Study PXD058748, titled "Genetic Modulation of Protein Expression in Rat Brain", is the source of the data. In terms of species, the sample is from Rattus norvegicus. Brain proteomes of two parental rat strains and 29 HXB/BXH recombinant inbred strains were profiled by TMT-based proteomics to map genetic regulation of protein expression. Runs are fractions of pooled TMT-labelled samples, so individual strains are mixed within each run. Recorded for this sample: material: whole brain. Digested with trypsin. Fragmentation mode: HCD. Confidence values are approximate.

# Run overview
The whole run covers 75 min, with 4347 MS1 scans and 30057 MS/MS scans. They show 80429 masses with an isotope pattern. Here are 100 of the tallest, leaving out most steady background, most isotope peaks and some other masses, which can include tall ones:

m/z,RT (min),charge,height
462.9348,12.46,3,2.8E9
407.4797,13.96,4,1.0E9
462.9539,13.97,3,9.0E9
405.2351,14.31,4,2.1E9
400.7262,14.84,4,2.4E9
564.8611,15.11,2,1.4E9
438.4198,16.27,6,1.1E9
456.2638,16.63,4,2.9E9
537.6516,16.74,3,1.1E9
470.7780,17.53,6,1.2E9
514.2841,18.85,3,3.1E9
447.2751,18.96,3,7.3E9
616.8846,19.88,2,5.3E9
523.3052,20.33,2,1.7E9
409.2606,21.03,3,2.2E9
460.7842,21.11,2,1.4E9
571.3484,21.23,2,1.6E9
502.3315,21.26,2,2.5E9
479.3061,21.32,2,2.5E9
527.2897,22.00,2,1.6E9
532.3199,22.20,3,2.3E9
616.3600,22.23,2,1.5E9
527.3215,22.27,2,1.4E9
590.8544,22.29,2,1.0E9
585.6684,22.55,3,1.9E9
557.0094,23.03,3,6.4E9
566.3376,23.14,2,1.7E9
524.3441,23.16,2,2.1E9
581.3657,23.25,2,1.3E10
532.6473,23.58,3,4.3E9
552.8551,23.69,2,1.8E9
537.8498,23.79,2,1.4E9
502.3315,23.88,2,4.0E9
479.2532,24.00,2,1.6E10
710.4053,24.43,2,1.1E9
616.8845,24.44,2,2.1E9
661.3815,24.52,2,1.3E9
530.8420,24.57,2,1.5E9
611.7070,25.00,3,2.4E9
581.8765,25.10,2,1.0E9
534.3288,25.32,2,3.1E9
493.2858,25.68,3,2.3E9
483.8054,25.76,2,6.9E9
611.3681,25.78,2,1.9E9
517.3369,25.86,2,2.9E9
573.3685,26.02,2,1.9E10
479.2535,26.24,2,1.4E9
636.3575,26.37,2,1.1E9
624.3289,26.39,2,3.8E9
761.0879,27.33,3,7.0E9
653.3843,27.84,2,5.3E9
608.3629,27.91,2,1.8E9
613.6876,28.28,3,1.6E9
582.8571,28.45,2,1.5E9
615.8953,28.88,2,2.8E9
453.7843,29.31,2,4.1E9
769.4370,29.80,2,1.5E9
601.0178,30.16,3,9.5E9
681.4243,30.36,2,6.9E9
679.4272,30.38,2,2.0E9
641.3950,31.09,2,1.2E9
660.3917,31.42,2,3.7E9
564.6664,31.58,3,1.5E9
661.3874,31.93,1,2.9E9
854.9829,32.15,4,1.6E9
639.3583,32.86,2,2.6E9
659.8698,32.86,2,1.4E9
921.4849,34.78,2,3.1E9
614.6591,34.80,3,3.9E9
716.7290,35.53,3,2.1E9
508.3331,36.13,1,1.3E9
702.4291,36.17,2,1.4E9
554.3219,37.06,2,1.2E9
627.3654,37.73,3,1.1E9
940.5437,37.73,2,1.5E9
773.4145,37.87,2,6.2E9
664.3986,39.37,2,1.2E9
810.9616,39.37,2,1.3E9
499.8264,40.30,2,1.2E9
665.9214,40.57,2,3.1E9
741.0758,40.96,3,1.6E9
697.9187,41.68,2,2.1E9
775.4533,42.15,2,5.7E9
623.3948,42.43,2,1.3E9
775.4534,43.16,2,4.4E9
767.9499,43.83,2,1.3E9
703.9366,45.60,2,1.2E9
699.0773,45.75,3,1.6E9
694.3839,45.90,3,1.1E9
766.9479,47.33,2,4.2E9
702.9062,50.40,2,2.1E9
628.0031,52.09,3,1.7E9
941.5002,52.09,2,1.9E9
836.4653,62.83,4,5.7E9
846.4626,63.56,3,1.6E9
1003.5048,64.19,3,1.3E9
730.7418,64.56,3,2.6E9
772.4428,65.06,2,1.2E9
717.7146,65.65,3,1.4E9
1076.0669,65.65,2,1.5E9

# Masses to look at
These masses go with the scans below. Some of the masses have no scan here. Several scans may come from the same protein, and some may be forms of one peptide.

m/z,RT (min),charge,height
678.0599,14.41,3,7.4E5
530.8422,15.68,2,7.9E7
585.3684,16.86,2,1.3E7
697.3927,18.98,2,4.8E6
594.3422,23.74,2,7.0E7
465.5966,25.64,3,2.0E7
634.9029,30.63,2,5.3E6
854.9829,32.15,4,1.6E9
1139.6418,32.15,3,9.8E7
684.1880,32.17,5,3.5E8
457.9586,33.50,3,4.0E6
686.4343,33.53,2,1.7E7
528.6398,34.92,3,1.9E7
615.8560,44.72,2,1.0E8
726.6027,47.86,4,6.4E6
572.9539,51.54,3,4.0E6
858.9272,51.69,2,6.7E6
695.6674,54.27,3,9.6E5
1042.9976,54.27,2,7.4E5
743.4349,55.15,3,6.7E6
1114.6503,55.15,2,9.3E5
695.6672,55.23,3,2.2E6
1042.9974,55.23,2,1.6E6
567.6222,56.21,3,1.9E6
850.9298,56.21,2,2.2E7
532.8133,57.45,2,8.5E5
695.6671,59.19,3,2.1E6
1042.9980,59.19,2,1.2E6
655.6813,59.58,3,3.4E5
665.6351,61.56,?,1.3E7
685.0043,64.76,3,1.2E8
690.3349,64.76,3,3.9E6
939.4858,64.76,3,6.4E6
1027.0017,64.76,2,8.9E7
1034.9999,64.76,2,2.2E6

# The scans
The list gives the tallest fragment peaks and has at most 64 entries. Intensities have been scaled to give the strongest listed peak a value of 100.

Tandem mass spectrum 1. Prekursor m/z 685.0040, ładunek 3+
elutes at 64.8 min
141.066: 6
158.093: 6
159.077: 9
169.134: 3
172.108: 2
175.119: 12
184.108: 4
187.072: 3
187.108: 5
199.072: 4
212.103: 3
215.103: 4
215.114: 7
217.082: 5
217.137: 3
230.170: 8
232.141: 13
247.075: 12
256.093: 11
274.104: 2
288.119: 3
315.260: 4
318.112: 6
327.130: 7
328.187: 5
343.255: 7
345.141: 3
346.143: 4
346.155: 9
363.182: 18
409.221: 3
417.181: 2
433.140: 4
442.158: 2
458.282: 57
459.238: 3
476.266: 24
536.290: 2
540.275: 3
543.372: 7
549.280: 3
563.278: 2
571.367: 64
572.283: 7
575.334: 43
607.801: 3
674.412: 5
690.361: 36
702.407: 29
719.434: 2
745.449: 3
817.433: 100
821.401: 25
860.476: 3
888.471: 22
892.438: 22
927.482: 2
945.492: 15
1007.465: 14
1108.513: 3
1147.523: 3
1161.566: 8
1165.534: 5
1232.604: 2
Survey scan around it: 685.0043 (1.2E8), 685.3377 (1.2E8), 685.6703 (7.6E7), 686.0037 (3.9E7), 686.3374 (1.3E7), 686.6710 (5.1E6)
Peak labels:
m/z 175.119: y1
m/z 232.141: y2
m/z 363.182: y3
m/z 476.266: y4
m/z 575.334: y5
m/z 690.361: y6
m/z 821.401: y7
m/z 892.438: y8
m/z 1007.465: y9
m/z 1108.513: y10
m/z 1165.534: y11
m/z 343.255: b1
m/z 458.282: b2
m/z 571.367: b3
m/z 702.407: b4
m/z 817.433: b5
m/z 888.471: b6
m/z 945.492: b7
m/z 1161.566: b9
m/z 1232.604: b10
m/z 158.093: y1-17
m/z 215.114: y2-17
m/z 346.155: y3-17
m/z 459.238: y4-17
m/z 1147.523: y11-18
m/z 927.482: b7-18
m/z 315.260: a1
m/z 543.372: a3
m/z 674.412: a4
m/z 860.476: a6
m/z 141.066: internal GT-18
m/z 159.077: internal GT
m/z 187.072: internal DA
m/z 187.108: internal DV-28
m/z 199.072: internal TD-18
m/z 215.103: internal DV
m/z 217.082: internal TD
m/z 247.075: internal MD
m/z 256.093: internal GTD-18
m/z 274.104: internal GTD
m/z 288.119: internal TDA
m/z 318.112: internal MDA
m/z 328.187: internal DVL
m/z 345.141: internal DAGT
m/z 346.143: internal MDV
m/z 417.181: internal AMDV
m/z 433.140: internal DAMD
m/z 230.170: intact tag
Candidates, best first:
- (+229.16)-LDLMDAGTDAMDVLMGR: near certain, 99%

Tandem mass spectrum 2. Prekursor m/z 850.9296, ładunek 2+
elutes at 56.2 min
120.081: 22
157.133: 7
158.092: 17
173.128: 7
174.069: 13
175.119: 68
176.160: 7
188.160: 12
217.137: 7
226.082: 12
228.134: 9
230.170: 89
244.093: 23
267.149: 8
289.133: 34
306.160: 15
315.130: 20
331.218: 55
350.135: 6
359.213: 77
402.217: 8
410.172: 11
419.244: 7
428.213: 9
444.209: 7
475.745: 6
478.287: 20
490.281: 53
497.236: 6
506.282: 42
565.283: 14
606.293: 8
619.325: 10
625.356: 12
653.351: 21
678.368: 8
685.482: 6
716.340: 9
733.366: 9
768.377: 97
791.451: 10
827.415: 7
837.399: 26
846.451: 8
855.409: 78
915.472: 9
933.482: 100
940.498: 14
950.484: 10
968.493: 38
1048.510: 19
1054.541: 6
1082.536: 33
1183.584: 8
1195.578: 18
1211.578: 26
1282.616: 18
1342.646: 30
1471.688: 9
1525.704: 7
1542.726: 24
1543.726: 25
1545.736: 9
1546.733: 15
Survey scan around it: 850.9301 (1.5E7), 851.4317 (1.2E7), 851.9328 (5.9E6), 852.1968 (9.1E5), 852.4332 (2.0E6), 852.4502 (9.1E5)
Peak labels:
m/z 175.119: y1
m/z 306.160: y2
m/z 419.244: y3
m/z 490.281: y4
m/z 619.325: y5
m/z 733.366: y6
m/z 846.451: y7
m/z 933.482: y8
m/z 1048.510: y9
m/z 1195.578: y10
m/z 1342.646: y11
m/z 359.213: b1
m/z 506.282: b2
m/z 653.351: b3
m/z 768.377: b4
m/z 855.409: b5
m/z 968.493: b6
m/z 1082.536: b7
m/z 1211.578: b8
m/z 1282.616: b9
m/z 158.092: y1-17
m/z 289.133: y2-17
m/z 402.217: y3-17
m/z 716.340: y6-17
m/z 915.472: y8-18
m/z 837.399: b5-18
m/z 950.484: b6-18
m/z 331.218: a1
m/z 478.287: a2
m/z 625.356: a3
m/z 827.415: a5
m/z 940.498: a6
m/z 1054.541: a7
m/z 1183.584: a8
m/z 226.082: internal NE-18
m/z 228.134: internal LN
m/z 244.093: internal NE
m/z 315.130: internal NEA
m/z 350.135: internal FDS
m/z 410.172: internal FFD
m/z 428.213: internal LNEA
m/z 444.209: internal SLNE
m/z 120.081: imm(F)
m/z 230.170: intact tag
Candidates, best first:
- (+229.16)-EFFDSLNEAIMR: near certain, 99%

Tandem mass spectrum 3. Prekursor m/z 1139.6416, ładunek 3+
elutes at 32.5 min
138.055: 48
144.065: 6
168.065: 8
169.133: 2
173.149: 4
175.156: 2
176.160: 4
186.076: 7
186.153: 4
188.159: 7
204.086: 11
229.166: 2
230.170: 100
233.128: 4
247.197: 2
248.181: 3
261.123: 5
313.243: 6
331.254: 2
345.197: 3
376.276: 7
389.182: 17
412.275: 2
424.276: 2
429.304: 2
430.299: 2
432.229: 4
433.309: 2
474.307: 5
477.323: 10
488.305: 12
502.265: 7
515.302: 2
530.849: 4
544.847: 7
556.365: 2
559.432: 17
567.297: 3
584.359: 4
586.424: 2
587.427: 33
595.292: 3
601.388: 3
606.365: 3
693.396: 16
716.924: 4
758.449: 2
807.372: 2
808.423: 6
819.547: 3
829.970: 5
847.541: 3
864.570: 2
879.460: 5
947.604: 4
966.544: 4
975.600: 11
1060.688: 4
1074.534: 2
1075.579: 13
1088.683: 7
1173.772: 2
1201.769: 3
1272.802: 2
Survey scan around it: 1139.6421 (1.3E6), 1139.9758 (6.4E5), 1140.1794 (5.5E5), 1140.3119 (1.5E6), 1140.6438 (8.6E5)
Peak labels:
m/z 376.276: y1
m/z 477.323: y2
m/z 606.365: y3
m/z 693.396: y4
m/z 808.423: y5
m/z 879.460: y6
m/z 1075.579: y8
m/z 716.924: y9(2+)
m/z 829.970: y11(2+)
m/z 587.427: b1
m/z 847.541: b3
m/z 424.276: b3(2+)
m/z 975.600: b4
m/z 488.305: b4(2+)
m/z 1088.683: b5
m/z 544.847: b5(2+)
m/z 1201.769: b6
m/z 601.388: b6(2+)
m/z 1272.802: b7
m/z 758.449: b9(2+)
m/z 559.432: a1
m/z 819.547: a3
m/z 947.604: a4
m/z 1060.688: a5
m/z 1173.772: a6
m/z 389.182: internal PYQ
m/z 502.265: internal PYQL
m/z 584.359: internal PEK(+229.16)
m/z 230.170: intact tag
Candidates, best first:
- (+229.16)-K(+229.16)PYQLIAQDNEPEK(+229.16)PVADSETK(+229.16): near certain, 99%

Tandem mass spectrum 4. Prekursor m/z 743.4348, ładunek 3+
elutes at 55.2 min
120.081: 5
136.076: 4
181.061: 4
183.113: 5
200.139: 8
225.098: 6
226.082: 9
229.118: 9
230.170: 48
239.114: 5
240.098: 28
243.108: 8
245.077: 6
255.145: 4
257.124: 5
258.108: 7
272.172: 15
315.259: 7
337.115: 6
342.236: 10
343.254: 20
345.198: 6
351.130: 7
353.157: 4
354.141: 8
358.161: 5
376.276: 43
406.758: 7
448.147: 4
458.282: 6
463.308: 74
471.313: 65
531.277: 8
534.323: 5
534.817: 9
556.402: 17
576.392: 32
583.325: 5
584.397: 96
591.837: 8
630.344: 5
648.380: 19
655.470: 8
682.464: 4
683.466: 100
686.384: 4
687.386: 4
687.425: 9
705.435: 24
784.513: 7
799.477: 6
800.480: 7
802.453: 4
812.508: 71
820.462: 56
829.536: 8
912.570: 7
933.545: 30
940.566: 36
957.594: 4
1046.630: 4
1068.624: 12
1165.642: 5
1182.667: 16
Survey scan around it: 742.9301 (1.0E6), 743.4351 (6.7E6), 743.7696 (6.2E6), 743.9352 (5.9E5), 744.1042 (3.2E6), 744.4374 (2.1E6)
Peak labels:
m/z 376.276: y1
m/z 463.308: y2
m/z 576.392: y3
m/z 705.435: y4
m/z 820.462: y5
m/z 933.545: y6
m/z 1046.630: y7
m/z 343.254: b1
m/z 471.313: b2
m/z 584.397: b3
m/z 683.466: b4
m/z 812.508: b5
m/z 940.566: b6
m/z 1068.624: b7
m/z 1182.667: b8
m/z 687.425: y4-18
m/z 802.453: y5-18
m/z 1165.642: b8-17
m/z 315.259: a1
m/z 556.402: a3
m/z 655.470: a4
m/z 784.513: a5
m/z 912.570: a6
m/z 229.118: internal VE
m/z 240.098: internal EQ-18
m/z 243.108: internal QN
m/z 245.077: internal DE
m/z 257.124: internal QQ
m/z 258.108: internal EQ
m/z 358.161: internal IDE
m/z 230.170: intact tag
Candidates, best first:
- (+229.16)-LQIVEQQNLIDELSK(+229.16): near certain, 99%

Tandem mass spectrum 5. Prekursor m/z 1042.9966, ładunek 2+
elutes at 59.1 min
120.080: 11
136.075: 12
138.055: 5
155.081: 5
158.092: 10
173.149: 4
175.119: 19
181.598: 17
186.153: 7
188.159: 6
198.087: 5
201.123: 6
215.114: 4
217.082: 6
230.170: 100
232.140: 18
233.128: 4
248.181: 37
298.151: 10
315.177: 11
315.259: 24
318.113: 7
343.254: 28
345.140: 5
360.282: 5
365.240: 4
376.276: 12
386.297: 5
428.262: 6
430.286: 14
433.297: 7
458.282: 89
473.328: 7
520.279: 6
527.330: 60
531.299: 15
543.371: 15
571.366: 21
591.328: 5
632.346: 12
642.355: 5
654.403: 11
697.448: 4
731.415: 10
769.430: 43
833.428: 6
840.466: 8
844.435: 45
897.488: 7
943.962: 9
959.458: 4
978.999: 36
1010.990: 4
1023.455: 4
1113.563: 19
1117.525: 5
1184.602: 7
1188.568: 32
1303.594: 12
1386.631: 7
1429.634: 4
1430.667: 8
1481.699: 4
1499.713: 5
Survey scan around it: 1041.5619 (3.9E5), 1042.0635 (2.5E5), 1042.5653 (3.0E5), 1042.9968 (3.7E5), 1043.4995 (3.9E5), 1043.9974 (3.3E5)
Relative to scan 1, this peptide measures about 31.99 Da heavier. The peaks in common include that scan's b1, b2, b3, y1 and y2.
Peak labels:
m/z 175.119: y1
m/z 232.140: y2
m/z 591.328: y5
m/z 1023.455: y9
m/z 343.254: b1
m/z 458.282: b2
m/z 571.366: b3
m/z 833.428: b5
m/z 158.092: y1-17
m/z 215.114: y2-17
m/z 315.177: y3-64
m/z 428.262: y4-64
m/z 527.330: y5-64
m/z 642.355: y6-64
m/z 844.435: y8-64
m/z 959.458: y9-64
m/z 1117.525: y11-64
m/z 1188.568: y12-64
m/z 1303.594: y13-64
m/z 654.403: b4-64
m/z 769.430: b5-64
m/z 840.466: b6-64
m/z 897.488: b7-64
m/z 1113.563: b9-64
m/z 1184.602: b10-64
m/z 1430.667: b12-64
m/z 315.259: a1
m/z 430.286: a2
m/z 543.371: a3
m/z 318.113: internal DAM
m/z 345.140: internal DAGT
m/z 230.170: intact tag
Candidates, best first:
- (+229.16)-LDLM(+15.99)DAGTDAMDVLM(+15.99)GR: very likely, 85%
- (+229.16)-LDLM(+15.99)DAGTDAM(+15.99)DVLMGR: long shot, 10%
Same sequence; the site is what is uncertain.

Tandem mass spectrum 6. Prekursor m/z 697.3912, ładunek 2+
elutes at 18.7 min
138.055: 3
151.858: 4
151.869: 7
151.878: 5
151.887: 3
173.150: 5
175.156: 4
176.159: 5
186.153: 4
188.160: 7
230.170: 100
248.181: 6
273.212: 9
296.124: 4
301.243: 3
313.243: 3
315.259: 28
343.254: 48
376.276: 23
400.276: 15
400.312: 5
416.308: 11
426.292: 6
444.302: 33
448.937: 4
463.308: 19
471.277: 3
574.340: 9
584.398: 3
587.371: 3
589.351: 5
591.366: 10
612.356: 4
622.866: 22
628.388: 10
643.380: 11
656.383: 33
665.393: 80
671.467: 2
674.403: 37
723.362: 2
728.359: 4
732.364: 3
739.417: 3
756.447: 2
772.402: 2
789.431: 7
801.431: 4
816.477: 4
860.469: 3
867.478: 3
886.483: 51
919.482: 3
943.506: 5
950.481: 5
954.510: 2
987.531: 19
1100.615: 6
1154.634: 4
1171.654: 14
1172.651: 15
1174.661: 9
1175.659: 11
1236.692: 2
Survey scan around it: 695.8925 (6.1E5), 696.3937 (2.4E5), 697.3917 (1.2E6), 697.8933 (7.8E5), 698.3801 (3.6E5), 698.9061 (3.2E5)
Peak labels:
m/z 376.276: y1
m/z 463.308: y2
m/z 591.366: y3
m/z 950.481: y6
m/z 343.254: b1
m/z 444.302: b2
m/z 656.383: b4
m/z 574.340: y3-17
m/z 674.403: y4-64
m/z 789.431: y5-64
m/z 886.483: y6-64
m/z 987.531: y7-64
m/z 426.292: b2-18
m/z 739.417: b5-64
m/z 867.478: b6-64
m/z 954.510: b7-64
m/z 315.259: a1
m/z 416.308: a2
m/z 628.388: a4
m/z 665.393: precursor-64(2+)
m/z 230.170: intact tag
Candidates, best first:
- (+229.16)-LTPDM(+15.99)QSK(+229.16): near certain, 99%

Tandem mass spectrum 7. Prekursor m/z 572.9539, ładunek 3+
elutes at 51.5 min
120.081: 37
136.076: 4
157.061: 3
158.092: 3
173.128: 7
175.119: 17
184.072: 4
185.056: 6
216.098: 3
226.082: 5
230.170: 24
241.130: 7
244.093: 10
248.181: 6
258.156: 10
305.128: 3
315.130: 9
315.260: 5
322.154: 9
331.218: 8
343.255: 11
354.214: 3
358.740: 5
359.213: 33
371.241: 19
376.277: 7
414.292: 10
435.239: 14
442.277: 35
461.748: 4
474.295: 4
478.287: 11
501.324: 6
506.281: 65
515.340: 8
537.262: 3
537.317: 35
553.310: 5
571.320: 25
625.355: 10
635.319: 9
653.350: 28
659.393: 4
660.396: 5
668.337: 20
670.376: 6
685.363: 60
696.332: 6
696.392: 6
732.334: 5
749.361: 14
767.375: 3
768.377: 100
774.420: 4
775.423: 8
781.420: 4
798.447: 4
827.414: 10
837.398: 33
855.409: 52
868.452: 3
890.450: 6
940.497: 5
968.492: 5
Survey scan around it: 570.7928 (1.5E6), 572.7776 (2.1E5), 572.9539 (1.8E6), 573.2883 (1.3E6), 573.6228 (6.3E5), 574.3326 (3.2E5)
Relative to scan 2, the neutral mass is about 16.00 Da heavier. The peaks in common include that scan's b1, b2, b3, b4, b5, b6 and y1. Shifted by that mass: scan 2's y2 to 322.154, y3 to 435.239, y5 to 635.319, y6 to 749.361.
Peak labels:
m/z 175.119: y1
m/z 322.154: y2
m/z 435.239: y3
m/z 635.319: y5
m/z 749.361: y6
m/z 359.213: b1
m/z 506.281: b2
m/z 653.350: b3
m/z 768.377: b4
m/z 855.409: b5
m/z 968.492: b6
m/z 158.092: y1-17
m/z 258.156: y2-64
m/z 305.128: y2-17
m/z 371.241: y3-64
m/z 442.277: y4-64
m/z 571.320: y5-64
m/z 685.363: y6-64
m/z 732.334: y6-17
m/z 798.447: y7-64
m/z 837.398: b5-18
m/z 331.218: a1
m/z 478.287: a2
m/z 625.355: a3
m/z 827.414: a5
m/z 940.497: a6
m/z 216.098: internal NE-28
m/z 226.082: internal NE-18
m/z 244.093: internal NE
m/z 315.130: internal NEA
m/z 120.081: imm(F)
m/z 230.170: intact tag
Candidates, best first:
- (+229.16)-EFFDSLNEAIM(+15.99)R: near certain, 99%

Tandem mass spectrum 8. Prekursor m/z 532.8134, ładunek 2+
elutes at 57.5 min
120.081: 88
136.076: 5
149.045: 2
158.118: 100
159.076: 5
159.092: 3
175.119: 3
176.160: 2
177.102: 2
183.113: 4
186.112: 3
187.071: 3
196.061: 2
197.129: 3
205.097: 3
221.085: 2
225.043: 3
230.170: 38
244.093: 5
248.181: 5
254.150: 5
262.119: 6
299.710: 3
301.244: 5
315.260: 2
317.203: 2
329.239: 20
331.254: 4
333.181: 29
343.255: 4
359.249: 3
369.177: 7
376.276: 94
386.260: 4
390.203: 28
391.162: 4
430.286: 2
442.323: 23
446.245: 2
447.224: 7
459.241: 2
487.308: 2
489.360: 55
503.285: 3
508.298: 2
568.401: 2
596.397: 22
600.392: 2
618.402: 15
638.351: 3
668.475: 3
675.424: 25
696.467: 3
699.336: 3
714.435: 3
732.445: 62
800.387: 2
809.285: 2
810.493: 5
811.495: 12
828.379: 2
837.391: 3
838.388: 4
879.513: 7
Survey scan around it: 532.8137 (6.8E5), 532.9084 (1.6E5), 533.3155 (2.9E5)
Peak labels:
m/z 376.276: y1
m/z 618.402: y3
m/z 675.424: y4
m/z 390.203: b3
m/z 447.224: b4
m/z 359.249: y1-17
m/z 487.308: y2-18
m/z 600.392: y3-18
m/z 120.081: imm(F)
m/z 230.170: intact tag
Candidates, best first:
- (+42.01)-SFLGLEK(+229.16): very likely, 85%

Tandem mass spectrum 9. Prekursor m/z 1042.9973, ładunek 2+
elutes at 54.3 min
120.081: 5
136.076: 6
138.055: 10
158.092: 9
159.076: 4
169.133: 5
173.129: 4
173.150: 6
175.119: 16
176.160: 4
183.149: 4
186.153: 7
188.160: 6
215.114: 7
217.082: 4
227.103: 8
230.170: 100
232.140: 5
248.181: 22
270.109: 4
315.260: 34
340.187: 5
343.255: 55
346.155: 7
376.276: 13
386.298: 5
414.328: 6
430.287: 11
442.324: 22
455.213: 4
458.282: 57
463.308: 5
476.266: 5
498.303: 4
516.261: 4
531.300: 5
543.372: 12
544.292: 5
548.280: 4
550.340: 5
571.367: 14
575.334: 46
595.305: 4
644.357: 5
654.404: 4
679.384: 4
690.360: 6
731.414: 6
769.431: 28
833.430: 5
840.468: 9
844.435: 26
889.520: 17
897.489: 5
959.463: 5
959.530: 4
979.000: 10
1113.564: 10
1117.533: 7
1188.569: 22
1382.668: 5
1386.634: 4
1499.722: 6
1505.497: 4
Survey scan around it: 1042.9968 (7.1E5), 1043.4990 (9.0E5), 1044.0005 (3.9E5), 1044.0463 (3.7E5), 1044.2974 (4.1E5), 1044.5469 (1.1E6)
The same precursor as scan 5, but 5 min earlier. A modification may sit on another residue here, which would move the fragments between the two sites. Shared peaks include scan 5's b1, b2, b3, b5, y1 and y2.
Peak labels:
m/z 175.119: y1
m/z 232.140: y2
m/z 476.266: y4
m/z 575.334: y5
m/z 690.360: y6
m/z 343.255: b1
m/z 458.282: b2
m/z 571.367: b3
m/z 833.430: b5
m/z 158.092: y1-17
m/z 215.114: y2-17
m/z 346.155: y3-17
m/z 844.435: y8-64
m/z 959.463: y9-64
m/z 1117.533: y11-64
m/z 1188.569: y12-64
m/z 654.404: b4-64
m/z 769.431: b5-64
m/z 840.468: b6-64
m/z 897.489: b7-64
m/z 1113.564: b9-64
m/z 315.260: a1
m/z 430.287: a2
m/z 543.372: a3
m/z 230.170: intact tag
Candidates, best first:
- (+229.16)-LDLM(+15.99)DAGTDAM(+15.99)DVLMGR: near certain, 99%

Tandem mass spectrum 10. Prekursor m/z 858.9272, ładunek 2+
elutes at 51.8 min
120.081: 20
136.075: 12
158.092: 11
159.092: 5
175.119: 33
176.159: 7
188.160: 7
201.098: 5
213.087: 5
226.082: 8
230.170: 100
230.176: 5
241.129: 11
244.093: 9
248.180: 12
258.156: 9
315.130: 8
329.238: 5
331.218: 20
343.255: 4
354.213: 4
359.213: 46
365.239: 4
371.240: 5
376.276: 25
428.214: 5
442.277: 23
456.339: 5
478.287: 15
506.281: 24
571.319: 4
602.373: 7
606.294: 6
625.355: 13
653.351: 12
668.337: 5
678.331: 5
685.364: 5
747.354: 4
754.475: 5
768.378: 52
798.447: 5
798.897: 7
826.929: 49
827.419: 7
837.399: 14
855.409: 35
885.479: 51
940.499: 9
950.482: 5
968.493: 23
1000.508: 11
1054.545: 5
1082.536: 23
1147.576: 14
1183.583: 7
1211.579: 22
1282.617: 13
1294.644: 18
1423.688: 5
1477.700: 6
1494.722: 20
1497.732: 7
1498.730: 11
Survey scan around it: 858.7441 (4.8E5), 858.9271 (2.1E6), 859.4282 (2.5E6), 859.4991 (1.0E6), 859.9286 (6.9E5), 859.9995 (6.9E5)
Same neutral mass as scan 7, in a different charge state and at about the same time. Recurring here: scan 7's b1, b2, b3, b4, b5, b6 and y1.
Peak labels:
m/z 175.119: y1
m/z 606.294: y10(2+)
m/z 359.213: b1
m/z 506.281: b2
m/z 653.351: b3
m/z 768.378: b4
m/z 855.409: b5
m/z 968.493: b6
m/z 1082.536: b7
m/z 1211.579: b8
m/z 1282.617: b9
m/z 158.092: y1-17
m/z 258.156: y2-64
m/z 371.240: y3-64
m/z 442.277: y4-64
m/z 571.319: y5-64
m/z 685.364: y6-64
m/z 798.447: y7-64
m/z 885.479: y8-64
m/z 1000.508: y9-64
m/z 1147.576: y10-64
m/z 1294.644: y11-64
m/z 837.399: b5-18
m/z 950.482: b6-18
m/z 331.218: a1
m/z 478.287: a2
m/z 625.355: a3
m/z 827.419: a5
m/z 940.499: a6
m/z 1054.545: a7
m/z 1183.583: a8
m/z 826.929: precursor-64(2+)
m/z 226.082: internal NE-18
m/z 244.093: internal NE
m/z 315.130: internal NEA
m/z 428.214: internal LNEA
m/z 120.081: imm(F)
m/z 230.170: intact tag
Candidates, best first:
- (+229.16)-EFFDSLNEAIM(+15.99)R: near certain, 99%

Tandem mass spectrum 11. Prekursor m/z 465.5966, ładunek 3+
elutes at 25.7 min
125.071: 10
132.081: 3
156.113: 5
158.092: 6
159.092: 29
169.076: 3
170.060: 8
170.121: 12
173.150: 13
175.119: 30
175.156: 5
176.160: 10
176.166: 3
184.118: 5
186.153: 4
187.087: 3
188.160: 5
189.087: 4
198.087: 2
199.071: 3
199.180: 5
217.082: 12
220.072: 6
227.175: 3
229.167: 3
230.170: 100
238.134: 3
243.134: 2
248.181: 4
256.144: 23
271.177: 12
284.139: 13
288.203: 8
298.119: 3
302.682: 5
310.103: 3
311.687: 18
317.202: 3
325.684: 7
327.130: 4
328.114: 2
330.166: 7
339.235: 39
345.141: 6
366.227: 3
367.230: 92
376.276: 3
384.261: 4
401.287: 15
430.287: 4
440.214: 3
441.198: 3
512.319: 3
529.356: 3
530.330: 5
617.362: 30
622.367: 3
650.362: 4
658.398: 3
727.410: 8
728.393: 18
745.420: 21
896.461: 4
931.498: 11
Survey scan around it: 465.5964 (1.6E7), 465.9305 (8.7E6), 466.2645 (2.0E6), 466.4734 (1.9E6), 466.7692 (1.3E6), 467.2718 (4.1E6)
Peak labels:
m/z 175.119: y1
m/z 288.203: y2
m/z 401.287: y3
m/z 530.330: y4
m/z 617.362: y5
m/z 745.420: y6
m/z 931.498: y7
m/z 367.230: b1
m/z 184.118: b1(2+)
m/z 650.362: b3
m/z 325.684: b3(2+)
m/z 158.092: y1-17
m/z 271.177: y2-17
m/z 384.261: y3-17
m/z 512.319: y4-18
m/z 727.410: y6-18
m/z 728.393: y6-17
m/z 339.235: a1
m/z 622.367: a3
m/z 189.087: internal SE-28
m/z 199.071: internal SE-18
m/z 199.180: internal LL-28
m/z 217.082: internal SE
m/z 227.175: internal LL
m/z 243.134: internal EL
m/z 256.144: internal PW-28
m/z 284.139: internal PW
m/z 327.130: internal QSE-18
m/z 330.166: internal SEL
m/z 345.141: internal QSE
m/z 159.092: imm(W)
m/z 230.170: intact tag
Candidates, best first:
- (+229.16)-HPWQSELLR: near certain, 99%

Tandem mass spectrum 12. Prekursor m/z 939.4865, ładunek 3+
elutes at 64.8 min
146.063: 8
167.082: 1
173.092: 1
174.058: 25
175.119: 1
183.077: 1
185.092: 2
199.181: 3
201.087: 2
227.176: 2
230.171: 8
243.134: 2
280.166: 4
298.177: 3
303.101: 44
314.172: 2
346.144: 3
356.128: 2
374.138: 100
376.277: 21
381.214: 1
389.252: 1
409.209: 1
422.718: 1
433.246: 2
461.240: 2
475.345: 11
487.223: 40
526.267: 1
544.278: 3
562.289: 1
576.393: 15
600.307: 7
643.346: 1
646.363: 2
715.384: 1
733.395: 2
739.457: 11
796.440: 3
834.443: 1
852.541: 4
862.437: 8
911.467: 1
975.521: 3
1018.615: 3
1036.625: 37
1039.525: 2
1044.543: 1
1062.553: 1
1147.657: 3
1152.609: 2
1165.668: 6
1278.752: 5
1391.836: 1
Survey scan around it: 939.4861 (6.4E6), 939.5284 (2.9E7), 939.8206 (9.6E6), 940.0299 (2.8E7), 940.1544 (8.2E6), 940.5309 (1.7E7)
Peak labels:
m/z 175.119: y1
m/z 389.252: y3
m/z 796.440: y6
m/z 911.467: y7
m/z 1039.525: y8
m/z 1152.609: y9
m/z 646.363: b4
m/z 733.395: b5
m/z 862.437: b6
m/z 975.521: b7
m/z 1062.553: b8
m/z 715.384: b5-18
m/z 1044.543: b8-18
m/z 834.443: a6
m/z 230.171: intact tag
Candidates, best first:
- (+229.16)-TVSESELSTSATELLQDYMLTLR: very likely, 90%

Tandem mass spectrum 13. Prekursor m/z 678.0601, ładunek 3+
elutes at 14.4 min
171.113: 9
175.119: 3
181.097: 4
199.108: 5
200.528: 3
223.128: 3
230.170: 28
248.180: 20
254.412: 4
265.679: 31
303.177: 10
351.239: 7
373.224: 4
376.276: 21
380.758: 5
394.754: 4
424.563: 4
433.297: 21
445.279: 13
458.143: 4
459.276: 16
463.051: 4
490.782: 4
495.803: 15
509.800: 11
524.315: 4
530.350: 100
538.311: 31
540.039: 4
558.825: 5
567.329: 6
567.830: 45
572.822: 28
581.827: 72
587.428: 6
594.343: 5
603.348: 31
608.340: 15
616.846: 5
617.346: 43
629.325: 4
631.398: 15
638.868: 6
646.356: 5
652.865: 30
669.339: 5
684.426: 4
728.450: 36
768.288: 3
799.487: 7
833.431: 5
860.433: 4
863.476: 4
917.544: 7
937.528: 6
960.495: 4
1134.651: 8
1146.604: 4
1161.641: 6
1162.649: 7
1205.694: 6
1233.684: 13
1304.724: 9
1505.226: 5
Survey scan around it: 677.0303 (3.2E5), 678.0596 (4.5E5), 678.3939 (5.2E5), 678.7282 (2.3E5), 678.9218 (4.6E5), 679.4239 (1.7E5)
Peak labels:
m/z 376.276: y1
m/z 433.297: y2
m/z 530.350: y3
m/z 265.679: y3(2+)
m/z 631.398: y4
m/z 728.450: y5
m/z 799.487: y6
m/z 587.428: b1
m/z 351.239: b2(2+)
m/z 394.754: b3(2+)
m/z 917.544: b4
m/z 459.276: b4(2+)
m/z 509.800: b5(2+)
m/z 538.311: b6(2+)
m/z 1162.649: b7
m/z 581.827: b7(2+)
m/z 1233.684: b8
m/z 617.346: b8(2+)
m/z 1304.724: b9
m/z 652.865: b9(2+)
m/z 572.822: b7-18(2+)
m/z 608.340: b8-18(2+)
m/z 1134.651: a7
m/z 1205.694: a8
m/z 171.113: internal PT-28
m/z 181.097: internal PT-18
m/z 199.108: internal PT
m/z 230.170: intact tag
Candidates, best first:
- (+229.16)-K(+229.16)NSETGSAAPTPGK(+229.16): near certain, 99%

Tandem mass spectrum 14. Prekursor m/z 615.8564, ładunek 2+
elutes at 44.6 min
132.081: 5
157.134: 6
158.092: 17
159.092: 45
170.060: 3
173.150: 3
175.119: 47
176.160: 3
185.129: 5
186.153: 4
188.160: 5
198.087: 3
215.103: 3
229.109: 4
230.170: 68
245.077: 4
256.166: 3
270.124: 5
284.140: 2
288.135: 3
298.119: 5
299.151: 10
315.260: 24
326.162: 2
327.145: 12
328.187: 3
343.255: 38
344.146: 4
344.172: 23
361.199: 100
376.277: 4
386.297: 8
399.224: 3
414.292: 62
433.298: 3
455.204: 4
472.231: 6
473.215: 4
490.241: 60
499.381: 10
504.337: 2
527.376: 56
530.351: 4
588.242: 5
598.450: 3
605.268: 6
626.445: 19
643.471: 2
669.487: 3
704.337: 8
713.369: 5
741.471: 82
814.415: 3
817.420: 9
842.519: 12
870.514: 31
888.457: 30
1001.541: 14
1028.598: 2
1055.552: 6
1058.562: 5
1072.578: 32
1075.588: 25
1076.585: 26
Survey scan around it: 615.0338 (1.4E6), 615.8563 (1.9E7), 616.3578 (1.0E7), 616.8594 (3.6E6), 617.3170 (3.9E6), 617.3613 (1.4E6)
Peak labels:
m/z 175.119: y1
m/z 361.199: y2
m/z 490.241: y3
m/z 605.268: y4
m/z 704.337: y5
m/z 817.420: y6
m/z 888.457: y7
m/z 343.255: b1
m/z 414.292: b2
m/z 527.376: b3
m/z 626.445: b4
m/z 741.471: b5
m/z 870.514: b6
m/z 158.092: y1-17
m/z 344.172: y2-17
m/z 472.231: y3-18
m/z 473.215: y3-17
m/z 588.242: y4-17
m/z 315.260: a1
m/z 386.297: a2
m/z 499.381: a3
m/z 598.450: a4
m/z 842.519: a6
m/z 157.134: internal AI-28
m/z 185.129: internal AI
m/z 215.103: internal VD
m/z 245.077: internal DE
m/z 328.187: internal IVD
m/z 344.146: internal VDE
m/z 399.224: internal AIVD
m/z 159.092: imm(W)
m/z 230.170: intact tag
Candidates, best first:
- (+229.16)-LAIVDEWR: near certain, 99%

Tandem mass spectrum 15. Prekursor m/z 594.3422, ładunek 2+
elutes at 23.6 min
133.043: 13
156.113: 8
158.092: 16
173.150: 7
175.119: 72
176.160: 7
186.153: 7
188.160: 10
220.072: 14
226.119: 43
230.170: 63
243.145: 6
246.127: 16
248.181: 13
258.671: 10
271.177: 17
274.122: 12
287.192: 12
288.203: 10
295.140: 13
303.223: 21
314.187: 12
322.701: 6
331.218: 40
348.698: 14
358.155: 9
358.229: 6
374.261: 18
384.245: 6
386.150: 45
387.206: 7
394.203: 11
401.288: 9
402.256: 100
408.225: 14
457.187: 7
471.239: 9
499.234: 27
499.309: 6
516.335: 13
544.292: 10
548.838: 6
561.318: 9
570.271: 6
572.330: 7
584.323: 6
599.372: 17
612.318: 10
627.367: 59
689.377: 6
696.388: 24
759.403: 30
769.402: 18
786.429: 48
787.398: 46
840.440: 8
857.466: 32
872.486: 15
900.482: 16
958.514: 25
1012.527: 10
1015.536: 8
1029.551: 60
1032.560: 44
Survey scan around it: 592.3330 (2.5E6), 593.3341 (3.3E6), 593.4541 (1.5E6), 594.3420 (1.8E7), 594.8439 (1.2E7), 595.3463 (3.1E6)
Peak labels:
m/z 175.119: y1
m/z 288.203: y2
m/z 401.288: y3
m/z 561.318: y4
m/z 689.377: y5
m/z 786.429: y6
m/z 857.466: y7
m/z 331.218: b1
m/z 402.256: b2
m/z 499.309: b3
m/z 627.367: b4
m/z 787.398: b5
m/z 900.482: b6
m/z 158.092: y1-17
m/z 271.177: y2-17
m/z 544.292: y4-17
m/z 769.402: y6-17
m/z 840.440: y7-17
m/z 384.245: b2-18
m/z 303.223: a1
m/z 374.261: a2
m/z 599.372: a4
m/z 759.403: a5
m/z 872.486: a6
m/z 226.119: internal PQ
m/z 246.127: internal C(+57.02)L-28
m/z 274.122: internal C(+57.02)L
m/z 386.150: internal PQC(+57.02)
m/z 387.206: internal C(+57.02)LL
m/z 457.187: internal APQC(+57.02)
m/z 499.234: internal PQC(+57.02)L
m/z 612.318: internal PQC(+57.02)LL
m/z 133.043: imm(C(cam))
m/z 230.170: intact tag
Candidates, best first:
- (+229.16)-TAPQC(+57.02)LLR: near certain, 99%

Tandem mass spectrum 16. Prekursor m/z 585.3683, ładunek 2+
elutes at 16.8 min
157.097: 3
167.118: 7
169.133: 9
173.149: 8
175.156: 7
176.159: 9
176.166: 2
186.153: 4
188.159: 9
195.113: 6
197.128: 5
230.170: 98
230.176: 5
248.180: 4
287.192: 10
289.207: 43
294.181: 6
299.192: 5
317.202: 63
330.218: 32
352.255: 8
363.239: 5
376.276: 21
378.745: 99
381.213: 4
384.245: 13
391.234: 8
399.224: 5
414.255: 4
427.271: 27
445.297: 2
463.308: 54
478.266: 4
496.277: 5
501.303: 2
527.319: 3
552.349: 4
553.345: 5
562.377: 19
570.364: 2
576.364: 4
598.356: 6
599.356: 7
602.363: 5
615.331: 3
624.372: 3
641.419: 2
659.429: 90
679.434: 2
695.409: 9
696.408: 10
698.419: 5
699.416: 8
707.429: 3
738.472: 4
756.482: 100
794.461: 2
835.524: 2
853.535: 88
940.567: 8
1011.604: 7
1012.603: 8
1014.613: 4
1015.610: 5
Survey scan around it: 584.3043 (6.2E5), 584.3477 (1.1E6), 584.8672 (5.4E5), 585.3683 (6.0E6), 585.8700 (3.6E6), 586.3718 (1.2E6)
Peak labels:
m/z 376.276: y1
m/z 463.308: y2
m/z 562.377: y3
m/z 659.429: y4
m/z 330.218: y4(2+)
m/z 756.482: y5
m/z 378.745: y5(2+)
m/z 853.535: y6
m/z 427.271: y6(2+)
m/z 317.202: b1
m/z 414.255: b2
m/z 707.429: b5
m/z 794.461: b6
m/z 445.297: y2-18
m/z 641.419: y4-18
m/z 738.472: y5-18
m/z 835.524: y6-18
m/z 289.207: a1
m/z 679.434: a5
m/z 576.364: precursor-18(2+)
m/z 167.118: internal PP-28
m/z 169.133: internal PV-28
m/z 195.113: internal PP
m/z 197.128: internal PV
m/z 294.181: internal PPV
m/z 381.213: internal PPVS
m/z 391.234: internal PPPV
m/z 478.266: internal PPPVS
m/z 230.170: intact tag
Candidates, best first:
- (+229.16)-SPPPVSK(+229.16): near certain, 99%

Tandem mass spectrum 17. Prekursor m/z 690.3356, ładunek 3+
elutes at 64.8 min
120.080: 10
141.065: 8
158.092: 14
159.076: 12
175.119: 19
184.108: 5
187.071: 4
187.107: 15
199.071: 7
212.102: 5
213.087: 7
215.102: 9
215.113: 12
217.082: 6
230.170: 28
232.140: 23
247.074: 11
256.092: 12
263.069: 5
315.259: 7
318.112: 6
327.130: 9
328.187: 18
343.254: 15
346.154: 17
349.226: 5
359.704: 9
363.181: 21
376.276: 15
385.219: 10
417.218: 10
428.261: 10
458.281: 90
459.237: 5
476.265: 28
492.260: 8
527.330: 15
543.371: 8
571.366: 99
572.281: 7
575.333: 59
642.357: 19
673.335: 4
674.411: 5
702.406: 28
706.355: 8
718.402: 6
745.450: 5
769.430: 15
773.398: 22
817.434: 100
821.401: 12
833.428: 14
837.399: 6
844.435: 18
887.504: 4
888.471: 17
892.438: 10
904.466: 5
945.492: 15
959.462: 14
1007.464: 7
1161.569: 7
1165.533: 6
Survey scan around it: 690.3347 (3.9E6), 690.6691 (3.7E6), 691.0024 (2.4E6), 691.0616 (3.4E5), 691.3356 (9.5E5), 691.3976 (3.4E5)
Against scan 5, the neutral mass is about 15.99 Da lighter. Shared peaks include that scan's b1, b2, b3, b5, y1 and y2. Moved by the same mass: that scan's y5 to 575.333, y9 to 1007.464.
Peak labels:
m/z 175.119: y1
m/z 232.140: y2
m/z 363.181: y3
m/z 476.265: y4
m/z 575.333: y5
m/z 821.401: y7
m/z 892.438: y8
m/z 1007.464: y9
m/z 1165.533: y11
m/z 343.254: b1
m/z 458.281: b2
m/z 571.366: b3
m/z 718.402: b4
m/z 833.428: b5
m/z 904.466: b6
m/z 158.092: y1-17
m/z 215.113: y2-17
m/z 346.154: y3-17
m/z 459.237: y4-17
m/z 673.335: y6-17
m/z 769.430: b5-64
m/z 315.259: a1
m/z 543.371: a3
m/z 141.065: internal GT-18
m/z 159.076: internal GT
m/z 187.071: internal DA
m/z 187.107: internal DV-28
m/z 199.071: internal TD-18
m/z 215.102: internal DV
m/z 217.082: internal TD
m/z 247.074: internal MD
m/z 263.069: internal M(+15.99)D
m/z 318.112: internal DAM
m/z 328.187: internal DVL
m/z 230.170: intact tag
Candidates, best first:
- (+229.16)-LDLM(+15.99)DAGTDAMDVLMGR: near certain, 99%

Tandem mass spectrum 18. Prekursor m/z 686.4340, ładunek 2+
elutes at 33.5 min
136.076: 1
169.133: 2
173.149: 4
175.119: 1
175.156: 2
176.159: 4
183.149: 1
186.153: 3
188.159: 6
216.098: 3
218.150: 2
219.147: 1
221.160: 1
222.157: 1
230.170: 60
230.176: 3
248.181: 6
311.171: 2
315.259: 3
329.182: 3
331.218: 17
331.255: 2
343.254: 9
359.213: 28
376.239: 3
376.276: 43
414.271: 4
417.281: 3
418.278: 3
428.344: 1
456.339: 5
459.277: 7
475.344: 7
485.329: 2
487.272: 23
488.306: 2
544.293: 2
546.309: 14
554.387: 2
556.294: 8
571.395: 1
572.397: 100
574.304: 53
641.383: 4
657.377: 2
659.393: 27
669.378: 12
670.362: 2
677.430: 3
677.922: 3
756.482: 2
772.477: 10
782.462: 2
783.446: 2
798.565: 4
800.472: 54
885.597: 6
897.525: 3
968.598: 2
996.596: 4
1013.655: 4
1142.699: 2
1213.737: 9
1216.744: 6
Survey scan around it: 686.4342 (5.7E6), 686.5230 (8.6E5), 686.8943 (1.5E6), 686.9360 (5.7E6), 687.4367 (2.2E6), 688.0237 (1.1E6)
Peak labels:
m/z 376.276: y1
m/z 475.344: y2
m/z 572.397: y3
m/z 798.565: y5
m/z 885.597: y6
m/z 1013.655: y7
m/z 359.213: b1
m/z 487.272: b2
m/z 574.304: b3
m/z 800.472: b5
m/z 897.525: b6
m/z 996.596: b7
m/z 554.387: y3-18
m/z 556.294: b3-18
m/z 669.378: b4-18
m/z 670.362: b4-17
m/z 782.462: b5-18
m/z 783.446: b5-17
m/z 331.218: a1
m/z 459.277: a2
m/z 546.309: a3
m/z 772.477: a5
m/z 968.598: a7
m/z 677.430: precursor-18(2+)
m/z 677.922: precursor-17(2+)
m/z 216.098: internal QS
m/z 311.171: internal QSL-18
m/z 329.182: internal QSL
m/z 230.170: intact tag
Candidates, best first:
- (+229.16)-EQSLLPVK(+229.16): near certain, 99%

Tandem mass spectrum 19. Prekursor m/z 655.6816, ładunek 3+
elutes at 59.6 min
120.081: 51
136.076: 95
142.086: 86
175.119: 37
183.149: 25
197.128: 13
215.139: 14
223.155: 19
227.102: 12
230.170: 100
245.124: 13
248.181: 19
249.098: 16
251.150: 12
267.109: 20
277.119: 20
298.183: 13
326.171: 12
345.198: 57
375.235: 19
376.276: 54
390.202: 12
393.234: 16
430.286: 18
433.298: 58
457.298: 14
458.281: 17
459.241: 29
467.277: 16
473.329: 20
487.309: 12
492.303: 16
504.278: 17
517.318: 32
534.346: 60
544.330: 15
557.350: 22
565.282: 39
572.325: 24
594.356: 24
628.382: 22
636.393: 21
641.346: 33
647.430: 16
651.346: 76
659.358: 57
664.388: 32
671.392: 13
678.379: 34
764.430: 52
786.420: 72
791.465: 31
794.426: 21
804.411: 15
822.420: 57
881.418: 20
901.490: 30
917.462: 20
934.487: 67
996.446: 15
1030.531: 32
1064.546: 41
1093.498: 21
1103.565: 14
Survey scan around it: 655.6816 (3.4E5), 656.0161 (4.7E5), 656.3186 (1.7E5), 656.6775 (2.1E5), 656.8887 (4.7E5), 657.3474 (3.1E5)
Peak labels:
m/z 175.119: y1
m/z 375.235: y3
m/z 504.278: y4
m/z 651.346: y5
m/z 764.430: y6
m/z 901.490: y7
m/z 1030.531: y8
m/z 345.198: b1
m/z 459.241: b2
m/z 572.325: b3
m/z 659.358: b4
m/z 822.420: b5
m/z 1064.546: b7
m/z 245.124: y2-17
m/z 641.346: b4-18
m/z 804.411: b5-18
m/z 544.330: a3
m/z 794.426: a5
m/z 390.202: internal IFE
m/z 120.081: imm(F)
m/z 136.076: imm(Y)
m/z 230.170: intact tag
Candidates, best first:
- (+229.16)-DNLSYIEHIFEISR: near certain, 99%

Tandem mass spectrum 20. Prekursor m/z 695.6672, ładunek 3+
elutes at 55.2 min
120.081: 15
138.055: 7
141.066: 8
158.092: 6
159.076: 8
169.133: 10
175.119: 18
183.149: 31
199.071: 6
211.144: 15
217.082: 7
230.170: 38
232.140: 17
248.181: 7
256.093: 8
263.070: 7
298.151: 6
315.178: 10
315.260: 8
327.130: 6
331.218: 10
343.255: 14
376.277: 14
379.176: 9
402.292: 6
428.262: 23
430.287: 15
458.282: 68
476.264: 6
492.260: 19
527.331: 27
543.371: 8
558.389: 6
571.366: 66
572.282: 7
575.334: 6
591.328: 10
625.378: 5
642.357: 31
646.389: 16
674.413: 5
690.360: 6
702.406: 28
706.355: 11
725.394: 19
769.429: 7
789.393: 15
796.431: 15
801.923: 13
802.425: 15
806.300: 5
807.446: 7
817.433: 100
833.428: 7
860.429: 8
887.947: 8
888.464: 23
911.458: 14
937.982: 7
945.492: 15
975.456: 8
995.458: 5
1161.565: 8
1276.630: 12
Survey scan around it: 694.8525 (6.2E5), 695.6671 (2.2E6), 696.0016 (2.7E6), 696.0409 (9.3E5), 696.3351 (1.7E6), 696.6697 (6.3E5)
The same neutral mass as scan 9, at another charge. A modification may sit on another residue here, which would move the fragments between the two sites. The peaks in common include that scan's b1, b2, b3, y1 and y2.
Peak labels:
m/z 175.119: y1
m/z 232.140: y2
m/z 379.176: y3
m/z 492.260: y4
m/z 591.328: y5
m/z 706.355: y6
m/z 343.255: b1
m/z 458.282: b2
m/z 571.366: b3
m/z 702.406: b4
m/z 817.433: b5
m/z 888.464: b6
m/z 945.492: b7
m/z 1161.565: b9
m/z 158.092: y1-17
m/z 315.178: y3-64
m/z 428.262: y4-64
m/z 527.331: y5-64
m/z 642.357: y6-64
m/z 789.393: y7-64
m/z 860.429: y8-64
m/z 975.456: y9-64
m/z 315.260: a1
m/z 430.287: a2
m/z 543.371: a3
m/z 674.413: a4
m/z 141.066: internal GT-18
m/z 159.076: internal GT
m/z 199.071: internal TD-18
m/z 217.082: internal TD
m/z 263.070: internal M(+15.99)D
m/z 230.170: intact tag
Candidates, best first:
- (+229.16)-LDLMDAGTDAM(+15.99)DVLM(+15.99)GR: near certain, 99%

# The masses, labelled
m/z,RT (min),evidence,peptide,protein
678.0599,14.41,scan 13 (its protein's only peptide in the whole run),(+229.16)-K(+229.16)NSETGSAAPTPGK(+229.16),She (rests on one peptide)
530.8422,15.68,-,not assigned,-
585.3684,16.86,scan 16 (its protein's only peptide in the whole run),(+229.16)-SPPPVSK(+229.16),Srsf2 (rests on one peptide)
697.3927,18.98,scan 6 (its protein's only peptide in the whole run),(+229.16)-LTPDM(+15.99)QSK(+229.16),Lman2l (rests on one peptide)
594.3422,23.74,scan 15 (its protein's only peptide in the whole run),(+229.16)-TAPQC(+57.02)LLR,Ube2z (rests on one peptide)
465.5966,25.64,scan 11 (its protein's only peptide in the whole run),(+229.16)-HPWQSELLR,Kctd16 (rests on one peptide)
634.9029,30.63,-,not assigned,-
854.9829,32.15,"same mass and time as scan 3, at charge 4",(+229.16)-K(+229.16)PYQLIAQDNEPEK(+229.16)PVADSETK(+229.16),Slc1a3
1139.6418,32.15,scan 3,(+229.16)-K(+229.16)PYQLIAQDNEPEK(+229.16)PVADSETK(+229.16),Slc1a3
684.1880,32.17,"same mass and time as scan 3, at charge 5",(+229.16)-K(+229.16)PYQLIAQDNEPEK(+229.16)PVADSETK(+229.16),Slc1a3
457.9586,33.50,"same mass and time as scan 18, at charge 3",(+229.16)-EQSLLPVK(+229.16),Mtmr6
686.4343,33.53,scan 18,(+229.16)-EQSLLPVK(+229.16),Mtmr6
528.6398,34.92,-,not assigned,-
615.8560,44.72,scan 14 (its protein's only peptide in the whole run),(+229.16)-LAIVDEWR,Cmas (rests on one peptide)
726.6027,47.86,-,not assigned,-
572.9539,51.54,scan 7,(+229.16)-EFFDSLNEAIM(+15.99)R,Slc1a3
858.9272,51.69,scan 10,(+229.16)-EFFDSLNEAIM(+15.99)R,Slc1a3
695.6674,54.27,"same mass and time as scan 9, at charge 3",(+229.16)-LDLM(+15.99)DAGTDAM(+15.99)DVLMGR,Dnm1l
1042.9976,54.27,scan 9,(+229.16)-LDLM(+15.99)DAGTDAM(+15.99)DVLMGR,Dnm1l
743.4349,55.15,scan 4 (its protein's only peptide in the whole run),(+229.16)-LQIVEQQNLIDELSK(+229.16),Jakmip3 (rests on one peptide)
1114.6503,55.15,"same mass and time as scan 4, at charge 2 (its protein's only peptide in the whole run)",(+229.16)-LQIVEQQNLIDELSK(+229.16),Jakmip3 (rests on one peptide)
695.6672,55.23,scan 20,(+229.16)-LDLMDAGTDAM(+15.99)DVLM(+15.99)GR,Dnm1l
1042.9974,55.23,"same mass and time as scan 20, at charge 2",(+229.16)-LDLMDAGTDAM(+15.99)DVLM(+15.99)GR,Dnm1l
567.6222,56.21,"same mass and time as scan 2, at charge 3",(+229.16)-EFFDSLNEAIMR,Slc1a3
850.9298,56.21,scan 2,(+229.16)-EFFDSLNEAIMR,Slc1a3
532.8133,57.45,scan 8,(+42.01)-SFLGLEK(+229.16),Mtmr6
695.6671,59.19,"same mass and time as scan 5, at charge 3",(+229.16)-LDLM(+15.99)DAGTDAMDVLM(+15.99)GR (site uncertain),Dnm1l
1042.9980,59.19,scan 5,(+229.16)-LDLM(+15.99)DAGTDAMDVLM(+15.99)GR (site uncertain),Dnm1l
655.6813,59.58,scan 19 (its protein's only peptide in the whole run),(+229.16)-DNLSYIEHIFEISR,Pea15 (rests on one peptide)
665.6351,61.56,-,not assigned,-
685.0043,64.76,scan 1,(+229.16)-LDLMDAGTDAMDVLMGR,Dnm1l
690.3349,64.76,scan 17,(+229.16)-LDLM(+15.99)DAGTDAMDVLMGR,Dnm1l
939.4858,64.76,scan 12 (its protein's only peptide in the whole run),(+229.16)-TVSESELSTSATELLQDYMLTLR,Ccm2 (rests on one peptide)
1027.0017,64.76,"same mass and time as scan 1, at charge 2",(+229.16)-LDLMDAGTDAMDVLMGR,Dnm1l
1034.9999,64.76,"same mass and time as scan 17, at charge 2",(+229.16)-LDLM(+15.99)DAGTDAMDVLMGR,Dnm1l

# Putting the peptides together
- Scans 2, 3, 7 and 10: 2 peptides of Excitatory amino acid transporter 1 (Slc1a3, P24942). These scans cover residues 269-280 and 521-542 of its 543 residues.
- Scans 8 and 18: 2 peptides of Myotubularin related protein 6 (Mtmr6, A0A8I6AFC4). These scans cover residues 2-8 and 613-620 of its 662 residues.